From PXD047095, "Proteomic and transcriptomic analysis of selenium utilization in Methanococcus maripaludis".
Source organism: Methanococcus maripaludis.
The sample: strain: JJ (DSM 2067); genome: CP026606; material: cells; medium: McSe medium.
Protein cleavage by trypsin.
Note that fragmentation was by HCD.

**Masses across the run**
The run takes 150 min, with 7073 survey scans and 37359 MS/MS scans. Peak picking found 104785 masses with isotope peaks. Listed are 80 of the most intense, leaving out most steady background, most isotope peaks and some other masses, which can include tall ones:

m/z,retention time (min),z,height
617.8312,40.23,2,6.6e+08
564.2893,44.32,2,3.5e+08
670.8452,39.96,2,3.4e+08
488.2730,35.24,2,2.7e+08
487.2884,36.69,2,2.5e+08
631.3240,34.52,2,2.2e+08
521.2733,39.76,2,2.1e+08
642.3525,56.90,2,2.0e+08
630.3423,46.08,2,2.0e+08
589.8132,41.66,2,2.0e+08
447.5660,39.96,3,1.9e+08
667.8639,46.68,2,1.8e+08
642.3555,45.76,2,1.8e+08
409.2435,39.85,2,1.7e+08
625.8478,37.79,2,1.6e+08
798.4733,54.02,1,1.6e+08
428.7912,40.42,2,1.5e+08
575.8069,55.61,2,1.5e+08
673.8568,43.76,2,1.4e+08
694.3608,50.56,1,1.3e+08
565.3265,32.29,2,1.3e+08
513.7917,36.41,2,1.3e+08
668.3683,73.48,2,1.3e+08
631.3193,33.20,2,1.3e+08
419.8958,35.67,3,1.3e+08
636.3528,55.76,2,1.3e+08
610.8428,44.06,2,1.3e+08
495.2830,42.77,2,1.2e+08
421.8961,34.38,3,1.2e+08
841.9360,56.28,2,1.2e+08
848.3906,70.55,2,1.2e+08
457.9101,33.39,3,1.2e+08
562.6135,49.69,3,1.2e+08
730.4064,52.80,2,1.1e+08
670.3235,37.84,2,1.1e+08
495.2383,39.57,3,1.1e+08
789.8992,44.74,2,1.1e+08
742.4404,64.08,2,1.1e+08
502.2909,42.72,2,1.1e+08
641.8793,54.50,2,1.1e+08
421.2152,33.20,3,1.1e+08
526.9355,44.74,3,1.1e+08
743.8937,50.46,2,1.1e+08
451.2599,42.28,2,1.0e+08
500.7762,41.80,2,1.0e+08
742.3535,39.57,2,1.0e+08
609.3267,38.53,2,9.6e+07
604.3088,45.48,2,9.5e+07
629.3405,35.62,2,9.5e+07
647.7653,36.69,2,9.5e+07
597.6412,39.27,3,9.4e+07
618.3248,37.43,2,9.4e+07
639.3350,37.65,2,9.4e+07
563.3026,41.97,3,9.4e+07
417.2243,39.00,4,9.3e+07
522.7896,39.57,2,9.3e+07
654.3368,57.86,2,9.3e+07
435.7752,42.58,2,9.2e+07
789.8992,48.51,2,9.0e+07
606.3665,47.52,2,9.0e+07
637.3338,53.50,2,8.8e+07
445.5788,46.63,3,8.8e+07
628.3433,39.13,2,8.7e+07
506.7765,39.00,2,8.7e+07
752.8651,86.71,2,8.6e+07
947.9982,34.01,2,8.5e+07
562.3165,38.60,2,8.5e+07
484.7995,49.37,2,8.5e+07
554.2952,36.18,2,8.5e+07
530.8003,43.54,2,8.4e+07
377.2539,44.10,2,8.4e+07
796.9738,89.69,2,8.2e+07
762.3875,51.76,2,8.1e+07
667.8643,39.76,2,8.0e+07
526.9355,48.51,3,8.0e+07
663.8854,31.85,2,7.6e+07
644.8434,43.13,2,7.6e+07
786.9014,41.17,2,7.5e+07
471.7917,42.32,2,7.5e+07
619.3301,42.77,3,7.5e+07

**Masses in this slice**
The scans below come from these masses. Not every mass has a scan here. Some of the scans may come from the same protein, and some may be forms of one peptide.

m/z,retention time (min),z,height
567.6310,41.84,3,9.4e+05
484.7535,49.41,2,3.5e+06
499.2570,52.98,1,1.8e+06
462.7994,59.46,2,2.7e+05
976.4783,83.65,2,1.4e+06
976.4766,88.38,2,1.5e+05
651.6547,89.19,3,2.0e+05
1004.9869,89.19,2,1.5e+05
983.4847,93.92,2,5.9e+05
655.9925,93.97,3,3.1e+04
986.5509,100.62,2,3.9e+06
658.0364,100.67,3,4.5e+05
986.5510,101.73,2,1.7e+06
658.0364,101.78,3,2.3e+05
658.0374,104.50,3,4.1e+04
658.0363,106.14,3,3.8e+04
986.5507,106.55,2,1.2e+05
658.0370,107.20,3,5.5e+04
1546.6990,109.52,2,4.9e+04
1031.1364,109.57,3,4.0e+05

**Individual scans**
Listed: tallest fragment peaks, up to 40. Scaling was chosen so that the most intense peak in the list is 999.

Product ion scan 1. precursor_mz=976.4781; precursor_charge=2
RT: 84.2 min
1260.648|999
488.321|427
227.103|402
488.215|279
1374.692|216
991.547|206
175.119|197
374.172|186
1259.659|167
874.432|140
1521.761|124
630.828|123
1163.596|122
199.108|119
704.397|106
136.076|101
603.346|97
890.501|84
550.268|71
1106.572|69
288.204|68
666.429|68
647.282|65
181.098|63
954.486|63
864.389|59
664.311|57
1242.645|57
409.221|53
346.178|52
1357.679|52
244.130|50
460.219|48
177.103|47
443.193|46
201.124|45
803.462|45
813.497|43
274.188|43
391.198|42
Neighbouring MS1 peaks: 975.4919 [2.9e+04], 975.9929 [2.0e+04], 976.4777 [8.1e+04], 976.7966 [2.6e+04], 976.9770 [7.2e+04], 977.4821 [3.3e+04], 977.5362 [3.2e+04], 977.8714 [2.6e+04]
Fragment assignments:
ion	m/z
y1	175.12
y2	288.20
y4	488.32
y5	603.35
y6	704.40
y7	803.46
y8	890.50
y9	991.55
y10	1106.57
y11	1163.60
y12	1260.65
y12²⁺	630.83
y13	1374.69
y14	1521.76
y16²⁺	874.43
y12-H2O	1242.65
a2	177.10
int. PE-CO	199.11
int. VT	201.12
int. PE	227.10
int. FPE	374.17
int. PEFN	488.22
Best match: GFPEFNPGDTSVTDSLLR (99%)

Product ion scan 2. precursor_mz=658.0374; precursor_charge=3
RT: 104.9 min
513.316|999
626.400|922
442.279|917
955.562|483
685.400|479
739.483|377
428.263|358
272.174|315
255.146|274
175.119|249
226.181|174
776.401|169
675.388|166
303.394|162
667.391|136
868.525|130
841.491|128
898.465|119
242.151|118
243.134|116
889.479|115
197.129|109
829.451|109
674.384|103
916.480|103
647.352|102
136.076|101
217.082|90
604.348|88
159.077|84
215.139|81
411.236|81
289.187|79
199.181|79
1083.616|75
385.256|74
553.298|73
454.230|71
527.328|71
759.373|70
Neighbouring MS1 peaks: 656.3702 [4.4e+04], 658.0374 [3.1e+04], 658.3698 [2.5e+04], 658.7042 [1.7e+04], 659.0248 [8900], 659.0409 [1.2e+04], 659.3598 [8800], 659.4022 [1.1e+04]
Fragment assignments:
ion	m/z
y1	175.12
y2	272.17
y3	385.26
y4	442.28
y5	513.32
y6	626.40
y7	739.48
y8	868.53
y9	955.56
y10	1083.62
b2	159.08
b6	647.35
b7	776.40
b8	889.48
y2-NH3	255.15
b7-NH3	759.37
int. EL-CO	215.14
int. SE	217.08
int. LQ	242.15
int. EL	243.13
Best match: SALK(+43.01)GFELQSEIIAGIPR (90%)

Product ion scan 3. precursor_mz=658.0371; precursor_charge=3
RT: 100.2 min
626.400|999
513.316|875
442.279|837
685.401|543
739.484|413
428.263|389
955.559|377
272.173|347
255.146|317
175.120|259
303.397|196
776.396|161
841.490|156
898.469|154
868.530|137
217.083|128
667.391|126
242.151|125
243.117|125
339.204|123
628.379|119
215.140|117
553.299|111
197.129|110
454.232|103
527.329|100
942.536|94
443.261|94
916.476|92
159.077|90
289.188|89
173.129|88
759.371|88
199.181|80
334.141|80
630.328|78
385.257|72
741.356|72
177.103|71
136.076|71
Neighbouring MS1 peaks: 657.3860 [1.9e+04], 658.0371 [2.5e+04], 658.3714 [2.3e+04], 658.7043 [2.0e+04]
The same precursor as scan 2, but 5 min earlier. The peaks in common include that scan's y2, y3, y4, y5, y6, y7, y8 and y9.
Fragment assignments:
ion	m/z
y1	175.12
y2	272.17
y3	385.26
y4	442.28
y5	513.32
y6	626.40
y7	739.48
y8	868.53
y9	955.56
b2	159.08
b4	443.26
b7	776.40
y2-NH3	255.15
b6-NH3	630.33
b7-NH3	759.37
int. SE	217.08
int. LQ	242.15
int. GFE	334.14
int. AGIP	339.20
Best match: SALK(+43.01)GFELQSEIIAGIPR (90%)

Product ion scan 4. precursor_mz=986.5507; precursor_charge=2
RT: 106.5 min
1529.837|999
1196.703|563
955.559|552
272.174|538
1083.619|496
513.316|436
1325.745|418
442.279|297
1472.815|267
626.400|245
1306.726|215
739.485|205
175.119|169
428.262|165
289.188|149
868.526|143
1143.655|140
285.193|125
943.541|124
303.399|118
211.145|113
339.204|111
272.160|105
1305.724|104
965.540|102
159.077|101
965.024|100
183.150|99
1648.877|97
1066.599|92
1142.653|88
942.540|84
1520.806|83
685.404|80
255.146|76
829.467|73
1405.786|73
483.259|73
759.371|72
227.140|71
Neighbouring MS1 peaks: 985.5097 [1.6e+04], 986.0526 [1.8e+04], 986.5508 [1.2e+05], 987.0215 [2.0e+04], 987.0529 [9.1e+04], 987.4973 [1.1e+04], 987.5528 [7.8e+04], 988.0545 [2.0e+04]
Same neutral mass as scan 3, in a different charge state, but 6 min later. Shared peaks include that scan's y1, y2, y4, y5, y6, y7, y8 and y9.
Fragment assignments:
ion	m/z
y1	175.12
y2	272.17
y4	442.28
y5	513.32
y6	626.40
y7	739.49
y8	868.53
y9	955.56
y10	1083.62
y11	1196.70
y12	1325.75
y13	1472.82
y14	1529.84
b2	159.08
b3	272.16
y2-NH3	255.15
y10-NH3	1066.60
b5-NH3	483.26
b7-NH3	759.37
int. IP-CO	183.15
int. IP	211.15
int. LK(+43.01)	285.19
int. AGIP	339.20
Best match: SALK(+43.01)GFELQSEIIAGIPR (90%)

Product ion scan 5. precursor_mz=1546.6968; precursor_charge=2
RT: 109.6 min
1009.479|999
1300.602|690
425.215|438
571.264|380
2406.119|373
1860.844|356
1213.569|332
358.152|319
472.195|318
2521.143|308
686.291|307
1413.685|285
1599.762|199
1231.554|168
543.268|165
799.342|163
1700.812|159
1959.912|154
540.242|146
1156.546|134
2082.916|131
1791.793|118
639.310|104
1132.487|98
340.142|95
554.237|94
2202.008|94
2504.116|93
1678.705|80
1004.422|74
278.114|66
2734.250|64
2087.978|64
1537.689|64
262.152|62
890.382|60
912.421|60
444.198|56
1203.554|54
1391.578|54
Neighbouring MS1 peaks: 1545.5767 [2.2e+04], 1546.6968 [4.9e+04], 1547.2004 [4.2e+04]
Fragment assignments:
ion	m/z
y2	262.15
y3	425.22
y4	540.24
y5	639.31
y6	799.34
y7	912.42
y8	1009.48
y9	1156.55
y10	1213.57
y11	1300.60
y12	1413.69
y13	1599.76
y14	1700.81
y15	1860.84
y16	1959.91
y17	2087.98
y18	2202.01
y20	2406.12
y20²⁺	1203.55
y21	2521.14
y23	2734.25
b3	358.15
b4	472.20
b5	571.26
b6	686.29
b8	890.38
b9	1004.42
b10	1132.49
b11	1231.55
b12	1391.58
b14	1678.71
b15	1791.79
b18	2082.92
y21-NH3	2504.12
b3-H2O	340.14
b5-NH3	554.24
a4	444.20
a5	543.27
prec-NH3²⁺	1537.69
int. YN	278.11
Best match: GHYNVN(+0.98)GFNQVC(+57.02)TWISGFPLC(+57.02)VDYSR selected as M+1 (90%)

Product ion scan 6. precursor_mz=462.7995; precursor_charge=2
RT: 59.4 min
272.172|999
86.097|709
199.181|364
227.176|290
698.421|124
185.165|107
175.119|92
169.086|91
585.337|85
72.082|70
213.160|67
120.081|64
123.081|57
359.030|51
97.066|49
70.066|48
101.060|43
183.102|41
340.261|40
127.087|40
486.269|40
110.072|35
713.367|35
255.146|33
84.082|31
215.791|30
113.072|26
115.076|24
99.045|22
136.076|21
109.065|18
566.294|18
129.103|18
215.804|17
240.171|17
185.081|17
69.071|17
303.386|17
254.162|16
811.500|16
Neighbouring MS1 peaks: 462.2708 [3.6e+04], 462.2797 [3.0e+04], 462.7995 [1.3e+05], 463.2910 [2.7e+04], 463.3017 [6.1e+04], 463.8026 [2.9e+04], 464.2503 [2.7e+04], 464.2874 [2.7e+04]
Fragment assignments:
ion	m/z
y1	175.12
y2	272.17
y4	486.27
y5	585.34
y6	698.42
y7	811.50
b2	227.18
b3	340.26
y2-H2O	254.16
y2-NH3	255.15
a2	199.18
int. IV-CO	185.17
int. IV	213.16
Imm-P	70.07
Imm-V	72.08
Imm-L/I	86.10
Best match: ILIVVDPR (99%)

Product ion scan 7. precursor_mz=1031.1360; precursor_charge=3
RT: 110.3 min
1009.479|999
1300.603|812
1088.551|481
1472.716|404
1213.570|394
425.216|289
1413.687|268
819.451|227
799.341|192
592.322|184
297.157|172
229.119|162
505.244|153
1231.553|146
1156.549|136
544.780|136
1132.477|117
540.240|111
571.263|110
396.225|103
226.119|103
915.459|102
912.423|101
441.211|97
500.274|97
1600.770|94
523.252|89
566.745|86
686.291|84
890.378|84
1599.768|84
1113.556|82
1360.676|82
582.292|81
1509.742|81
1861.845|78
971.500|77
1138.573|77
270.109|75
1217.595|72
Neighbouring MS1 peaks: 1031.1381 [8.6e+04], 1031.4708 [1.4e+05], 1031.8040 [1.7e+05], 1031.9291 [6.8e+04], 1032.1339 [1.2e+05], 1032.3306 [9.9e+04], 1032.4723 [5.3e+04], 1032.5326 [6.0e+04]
Fragment assignments:
ion	m/z
y3	425.22
y4	540.24
y6	799.34
y7	912.42
y8	1009.48
y8²⁺	505.24
y9	1156.55
y10	1213.57
y11	1300.60
y12	1413.69
y13	1599.77
b5	571.26
b6	686.29
b8	890.38
b10	1132.48
b10²⁺	566.75
b11	1231.55
y13+i	1600.77
Best match: GHYNVN(+0.98)GFNQVC(+57.02)TWISGFPLC(+57.02)VDYSR (98%)

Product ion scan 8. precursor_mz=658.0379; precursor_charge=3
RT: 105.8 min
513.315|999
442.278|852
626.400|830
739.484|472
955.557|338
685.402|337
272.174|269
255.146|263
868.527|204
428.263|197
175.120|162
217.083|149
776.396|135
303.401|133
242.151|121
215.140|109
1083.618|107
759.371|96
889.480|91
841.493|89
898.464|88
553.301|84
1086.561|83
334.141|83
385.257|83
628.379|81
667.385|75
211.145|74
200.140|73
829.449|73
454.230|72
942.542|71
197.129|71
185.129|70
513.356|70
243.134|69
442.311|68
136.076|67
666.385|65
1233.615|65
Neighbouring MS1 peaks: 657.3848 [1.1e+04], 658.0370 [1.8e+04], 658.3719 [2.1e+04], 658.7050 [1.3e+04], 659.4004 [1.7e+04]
Same precursor as scan 2. Recurring here: scan 2's y3, y4, y5, y6, y7, y8, y9 and y10.
Fragment assignments:
ion	m/z
y1	175.12
y2	272.17
y3	385.26
y4	442.28
y5	513.32
y6	626.40
y7	739.48
y8	868.53
y9	955.56
y10	1083.62
b7	776.40
b8	889.48
b11	1233.62
y2-NH3	255.15
b7-NH3	759.37
b10-H2O	1086.56
int. AL	185.13
int. IP	211.15
int. EL-CO	215.14
int. SE	217.08
int. LQ	242.15
int. EL	243.13
int. GFE	334.14
Best match: SALK(+43.01)GFELQSEIIAGIPR (75%); (+43.01)-SALKGFELQSEIIAGIPR (10%)

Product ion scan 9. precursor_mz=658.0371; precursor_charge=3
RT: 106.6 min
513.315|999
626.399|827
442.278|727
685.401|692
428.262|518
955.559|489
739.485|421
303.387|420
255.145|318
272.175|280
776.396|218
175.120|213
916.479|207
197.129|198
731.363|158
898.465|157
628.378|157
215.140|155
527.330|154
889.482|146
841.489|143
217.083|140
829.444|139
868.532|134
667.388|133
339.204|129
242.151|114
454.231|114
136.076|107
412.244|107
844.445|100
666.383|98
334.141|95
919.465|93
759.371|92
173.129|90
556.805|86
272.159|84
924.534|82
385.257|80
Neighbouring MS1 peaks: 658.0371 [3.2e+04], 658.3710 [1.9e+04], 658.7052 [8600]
The same precursor as scan 3, but 6 min later. The peaks in common include scan 3's y2, y3, y4, y5, y6, y7, y8 and y9.
Fragment assignments:
ion	m/z
y1	175.12
y2	272.18
y3	385.26
y4	442.28
y5	513.32
y6	626.40
y7	739.49
y8	868.53
y9	955.56
b3	272.16
b7	776.40
b8	889.48
y2-NH3	255.15
b7-NH3	759.37
int. SE	217.08
int. LQ	242.15
int. GFE	334.14
int. AGIP	339.20
Best match: SALK(+43.01)GFELQSEIIAGIPR (90%)

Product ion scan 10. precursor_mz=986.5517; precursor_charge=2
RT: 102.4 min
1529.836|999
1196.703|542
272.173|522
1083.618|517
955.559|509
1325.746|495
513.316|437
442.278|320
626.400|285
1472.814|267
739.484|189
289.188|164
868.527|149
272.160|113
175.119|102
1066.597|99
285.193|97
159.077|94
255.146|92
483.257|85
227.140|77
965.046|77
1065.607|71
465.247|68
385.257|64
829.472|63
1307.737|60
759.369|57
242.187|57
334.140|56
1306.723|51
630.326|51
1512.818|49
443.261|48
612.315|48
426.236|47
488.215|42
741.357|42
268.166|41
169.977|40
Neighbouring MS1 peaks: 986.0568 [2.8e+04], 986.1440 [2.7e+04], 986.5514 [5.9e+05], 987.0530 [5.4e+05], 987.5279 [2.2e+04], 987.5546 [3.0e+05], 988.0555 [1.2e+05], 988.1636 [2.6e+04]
The same neutral mass as scan 3, at another charge, but 2 min later. Recurring here: that scan's y2, y3, y4, y5, y6, y7, y8 and y9.
Fragment assignments:
ion	m/z
y1	175.12
y2	272.17
y3	385.26
y4	442.28
y5	513.32
y6	626.40
y7	739.48
y8	868.53
y9	955.56
y10	1083.62
y11	1196.70
y12	1325.75
y13	1472.81
y14	1529.84
b2	159.08
b3	272.16
b4	443.26
y2-NH3	255.15
y10-H2O	1065.61
y10-NH3	1066.60
y12-H2O	1307.74
b4-NH3	426.24
b5-NH3	483.26
b6-NH3	630.33
b7-NH3	759.37
b14-H2O	1512.82
int. GIP	268.17
int. LK(+43.01)	285.19
int. GFE	334.14
Best match: SALK(+43.01)GFELQSEIIAGIPR (90%)

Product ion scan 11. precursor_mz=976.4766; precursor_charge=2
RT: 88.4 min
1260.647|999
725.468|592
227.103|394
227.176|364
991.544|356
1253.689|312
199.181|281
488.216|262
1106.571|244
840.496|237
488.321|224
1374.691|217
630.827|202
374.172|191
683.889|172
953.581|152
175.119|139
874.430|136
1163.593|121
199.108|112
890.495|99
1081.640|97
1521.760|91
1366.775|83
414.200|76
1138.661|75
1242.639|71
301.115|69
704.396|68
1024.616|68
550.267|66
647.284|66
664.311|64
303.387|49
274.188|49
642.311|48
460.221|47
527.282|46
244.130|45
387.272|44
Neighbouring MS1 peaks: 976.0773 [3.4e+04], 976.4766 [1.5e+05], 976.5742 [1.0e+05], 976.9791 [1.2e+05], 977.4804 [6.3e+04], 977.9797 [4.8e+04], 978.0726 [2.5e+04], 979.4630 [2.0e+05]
Same precursor as scan 1, but 4 min later. Shared peaks include scan 1's y9, y10, y11, y12, y12²⁺, y13, y14 and y16²⁺.
Fragment assignments:
ion	m/z
y1	175.12
y4	488.32
y6	704.40
y8	890.50
y9	991.54
y10	1106.57
y11	1163.59
y12	1260.65
y12²⁺	630.83
y13	1374.69
y14	1521.76
y16²⁺	874.43
y12-H2O	1242.64
int. PE-CO	199.11
int. LL-CO	199.18
int. PE	227.10
int. LL	227.18
int. FPE	374.17
int. PEFN	488.22
Best match: GFPEFNPGDTSVTDSLLR (99%)

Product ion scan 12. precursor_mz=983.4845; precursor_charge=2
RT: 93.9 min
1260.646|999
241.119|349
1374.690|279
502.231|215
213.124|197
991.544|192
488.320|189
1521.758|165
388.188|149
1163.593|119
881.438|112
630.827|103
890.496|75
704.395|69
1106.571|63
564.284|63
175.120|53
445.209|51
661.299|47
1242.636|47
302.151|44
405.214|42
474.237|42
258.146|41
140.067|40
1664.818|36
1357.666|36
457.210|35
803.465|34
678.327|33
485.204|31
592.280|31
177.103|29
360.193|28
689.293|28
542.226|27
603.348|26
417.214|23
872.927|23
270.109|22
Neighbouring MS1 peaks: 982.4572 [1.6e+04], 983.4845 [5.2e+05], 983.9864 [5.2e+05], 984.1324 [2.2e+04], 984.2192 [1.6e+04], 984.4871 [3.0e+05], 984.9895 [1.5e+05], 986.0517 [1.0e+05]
Relative to scan 1, this peptide measures about 14.01 Da heavier. Recurring here: that scan's y8, y9, y10, y11, y12, y12²⁺, y13 and y14. Moved by the same mass, divided by the ion's charge: scan 1's y16²⁺ to 881.44.
Fragment assignments:
ion	m/z
y1	175.12
y4	488.32
y5	603.35
y6	704.40
y7	803.47
y8	890.50
y9	991.54
y10	1106.57
y11	1163.59
y12	1260.65
y12²⁺	630.83
y13	1374.69
y14	1521.76
y15	1664.82
y16²⁺	881.44
b3	302.15
b4	445.21
b5	592.28
y12-H2O	1242.64
y13-NH3	1357.67
y16-NH3²⁺	872.93
b6-NH3	689.29
a2	177.10
a4	417.21
a5	564.28
int. PE(+14.02)-CO	213.12
int. PE(+14.02)	241.12
int. PGD	270.11
int. FPE(+14.02)	388.19
int. PE(+14.02)FN	502.23
Best match: GFPE(+14.02)FNPGDTSVTDSLLR (90%)

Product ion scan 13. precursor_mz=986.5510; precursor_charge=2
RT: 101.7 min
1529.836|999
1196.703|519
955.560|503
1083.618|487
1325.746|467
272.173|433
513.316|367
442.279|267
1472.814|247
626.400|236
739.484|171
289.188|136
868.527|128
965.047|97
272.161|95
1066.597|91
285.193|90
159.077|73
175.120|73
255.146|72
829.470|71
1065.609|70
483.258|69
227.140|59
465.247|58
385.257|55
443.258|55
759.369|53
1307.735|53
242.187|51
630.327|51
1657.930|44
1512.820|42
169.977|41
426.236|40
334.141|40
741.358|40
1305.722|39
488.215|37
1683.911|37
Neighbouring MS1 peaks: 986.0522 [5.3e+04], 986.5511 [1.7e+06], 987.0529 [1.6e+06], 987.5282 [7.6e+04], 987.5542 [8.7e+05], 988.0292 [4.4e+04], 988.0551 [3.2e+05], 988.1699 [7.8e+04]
Same precursor as scan 4, but 5 min earlier. Shared peaks include that scan's y7, y8, y9, y10, y11, y12, y13 and y14.
Fragment assignments:
ion	m/z
y1	175.12
y2	272.17
y3	385.26
y4	442.28
y5	513.32
y6	626.40
y7	739.48
y8	868.53
y9	955.56
y10	1083.62
y11	1196.70
y12	1325.75
y13	1472.81
y14	1529.84
b2	159.08
b3	272.16
b4	443.26
y2-NH3	255.15
y10-H2O	1065.61
y10-NH3	1066.60
y12-H2O	1307.74
b4-NH3	426.24
b5-NH3	483.26
b6-NH3	630.33
b7-NH3	759.37
b14-H2O	1512.82
b16-NH3	1683.91
int. LK(+43.01)	285.19
int. GFE	334.14
Best match: SALK(+43.01)GFELQSEIIAGIPR (90%)

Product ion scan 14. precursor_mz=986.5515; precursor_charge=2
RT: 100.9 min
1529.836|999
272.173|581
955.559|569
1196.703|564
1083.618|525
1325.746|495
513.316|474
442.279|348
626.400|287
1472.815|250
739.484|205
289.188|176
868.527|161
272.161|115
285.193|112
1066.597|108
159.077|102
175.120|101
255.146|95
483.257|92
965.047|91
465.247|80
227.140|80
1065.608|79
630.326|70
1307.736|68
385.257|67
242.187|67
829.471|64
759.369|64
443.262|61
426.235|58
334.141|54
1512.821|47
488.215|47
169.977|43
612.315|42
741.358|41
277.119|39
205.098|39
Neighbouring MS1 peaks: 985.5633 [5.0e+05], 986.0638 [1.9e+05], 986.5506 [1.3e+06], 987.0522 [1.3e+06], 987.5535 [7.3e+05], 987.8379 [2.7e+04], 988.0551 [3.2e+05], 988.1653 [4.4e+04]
Same precursor as scan 10, but 2 min earlier. Recurring here: scan 10's y7, y8, y9, y10, y11, y12, y13 and y14.
Fragment assignments:
ion	m/z
y1	175.12
y2	272.17
y3	385.26
y4	442.28
y5	513.32
y6	626.40
y7	739.48
y8	868.53
y9	955.56
y10	1083.62
y11	1196.70
y12	1325.75
y13	1472.82
y14	1529.84
b2	159.08
b3	272.16
b4	443.26
y2-NH3	255.15
y10-H2O	1065.61
y10-NH3	1066.60
y12-H2O	1307.74
b4-NH3	426.24
b5-NH3	483.26
b6-NH3	630.33
b7-NH3	759.37
b14-H2O	1512.82
int. GF	205.10
int. FE	277.12
int. LK(+43.01)	285.19
int. GFE	334.14
Best match: SALK(+43.01)GFELQSEIIAGIPR (90%)

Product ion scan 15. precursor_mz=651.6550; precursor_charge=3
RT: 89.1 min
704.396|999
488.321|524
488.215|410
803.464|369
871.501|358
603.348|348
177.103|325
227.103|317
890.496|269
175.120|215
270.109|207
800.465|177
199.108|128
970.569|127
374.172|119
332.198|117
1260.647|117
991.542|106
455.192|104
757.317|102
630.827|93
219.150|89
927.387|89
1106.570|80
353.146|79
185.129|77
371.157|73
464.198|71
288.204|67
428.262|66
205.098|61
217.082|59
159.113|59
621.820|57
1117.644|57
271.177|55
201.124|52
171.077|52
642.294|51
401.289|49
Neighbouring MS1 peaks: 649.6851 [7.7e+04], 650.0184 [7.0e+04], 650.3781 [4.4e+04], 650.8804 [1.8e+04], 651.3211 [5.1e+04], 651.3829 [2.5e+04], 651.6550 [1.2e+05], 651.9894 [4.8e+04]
Fragment assignments:
ion	m/z
y1	175.12
y2	288.20
y3	401.29
y4	488.32
y5	603.35
y6	704.40
y7	803.46
y8	890.50
y9	991.54
y10	1106.57
y12	1260.65
y12²⁺	630.83
b2	205.10
y2-NH3	271.18
y12-H2O²⁺	621.82
a2	177.10
int. PE-CO	199.11
int. VT	201.12
int. DT	217.08
int. PE	227.10
int. PGD	270.11
int. PGDT	371.16
int. FPE	374.17
int. PEFN	488.22
int. PEFNPG	642.29
Best match: GFPEFNPGDTSVTDSLLR selected as M+1 (99%)

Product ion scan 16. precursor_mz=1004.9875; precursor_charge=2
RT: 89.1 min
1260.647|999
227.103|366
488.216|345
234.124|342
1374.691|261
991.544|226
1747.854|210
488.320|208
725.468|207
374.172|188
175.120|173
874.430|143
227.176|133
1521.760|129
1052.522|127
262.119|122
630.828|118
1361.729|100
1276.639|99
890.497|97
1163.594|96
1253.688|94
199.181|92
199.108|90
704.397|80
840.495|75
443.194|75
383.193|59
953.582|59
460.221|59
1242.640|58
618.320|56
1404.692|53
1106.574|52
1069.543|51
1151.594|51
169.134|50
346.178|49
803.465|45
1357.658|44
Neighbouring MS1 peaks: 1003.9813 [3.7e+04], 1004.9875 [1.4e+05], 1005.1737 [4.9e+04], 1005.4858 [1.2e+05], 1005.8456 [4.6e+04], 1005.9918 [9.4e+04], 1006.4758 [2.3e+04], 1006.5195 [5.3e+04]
Relative to scan 1, the neutral mass is about 57.02 Da heavier. The peaks in common include scan 1's y9, y10, y11, y12, y12²⁺, y13, y14 and y16²⁺.
Fragment assignments:
ion	m/z
y1	175.12
y4	488.32
y6	704.40
y7	803.47
y8	890.50
y9	991.54
y10	1106.57
y11	1163.59
y12	1260.65
y12²⁺	630.83
y13	1374.69
y14	1521.76
y16	1747.85
y16²⁺	874.43
b2	262.12
b4	488.22
y12-H2O	1242.64
y13-NH3	1357.66
a2	234.12
a4	460.22
int. PE-CO	199.11
int. LL-CO	199.18
int. PE	227.10
int. LL	227.18
int. FPE	374.17
Best match: (+57.02)-GFPEFNPGDTSVTDSLLR (70%)

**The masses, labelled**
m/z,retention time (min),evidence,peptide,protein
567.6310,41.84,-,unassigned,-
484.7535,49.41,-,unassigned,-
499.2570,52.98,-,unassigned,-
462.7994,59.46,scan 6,ILIVVDPR,fwdB
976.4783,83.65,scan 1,GFPEFNPGDTSVTDSLLR,fwdB
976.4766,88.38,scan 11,GFPEFNPGDTSVTDSLLR,fwdB
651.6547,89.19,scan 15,GFPEFNPGDTSVTDSLLR selected as M+1,fwdB
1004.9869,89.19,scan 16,(+57.02)-GFPEFNPGDTSVTDSLLR (uncertain),"fwdB, if the peptide is right"
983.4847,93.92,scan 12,GFPE(+14.02)FNPGDTSVTDSLLR,fwdB
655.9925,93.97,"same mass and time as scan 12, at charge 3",GFPE(+14.02)FNPGDTSVTDSLLR,fwdB
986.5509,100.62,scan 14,SALK(+43.01)GFELQSEIIAGIPR,fwdB
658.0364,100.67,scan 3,SALK(+43.01)GFELQSEIIAGIPR,fwdB
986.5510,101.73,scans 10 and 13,SALK(+43.01)GFELQSEIIAGIPR,fwdB
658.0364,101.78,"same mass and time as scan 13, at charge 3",SALK(+43.01)GFELQSEIIAGIPR,fwdB
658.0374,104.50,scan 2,SALK(+43.01)GFELQSEIIAGIPR,fwdB
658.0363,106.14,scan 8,SALK(+43.01)GFELQSEIIAGIPR (site uncertain),fwdB
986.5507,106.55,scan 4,SALK(+43.01)GFELQSEIIAGIPR,fwdB
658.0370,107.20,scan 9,SALK(+43.01)GFELQSEIIAGIPR,fwdB
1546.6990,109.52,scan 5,GHYNVN(+0.98)GFNQVC(+57.02)TWISGFPLC(+57.02)VDYSR selected as M+1,fwdB
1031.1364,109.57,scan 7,GHYNVN(+0.98)GFNQVC(+57.02)TWISGFPLC(+57.02)VDYSR,fwdB

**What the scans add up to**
- Scans 1, 2, 3, 4, 5, 6, 7, 8, 9, 10, 11, 12, 13, 14 and 15: 4 peptides of Formylmethanofuran dehydrogenase subunit B (fwdB, A0A2L1C8P9). These scans cover residues 183-190, 218-235 and 292-335 of its 434 residues. Scan 16 may belong here too.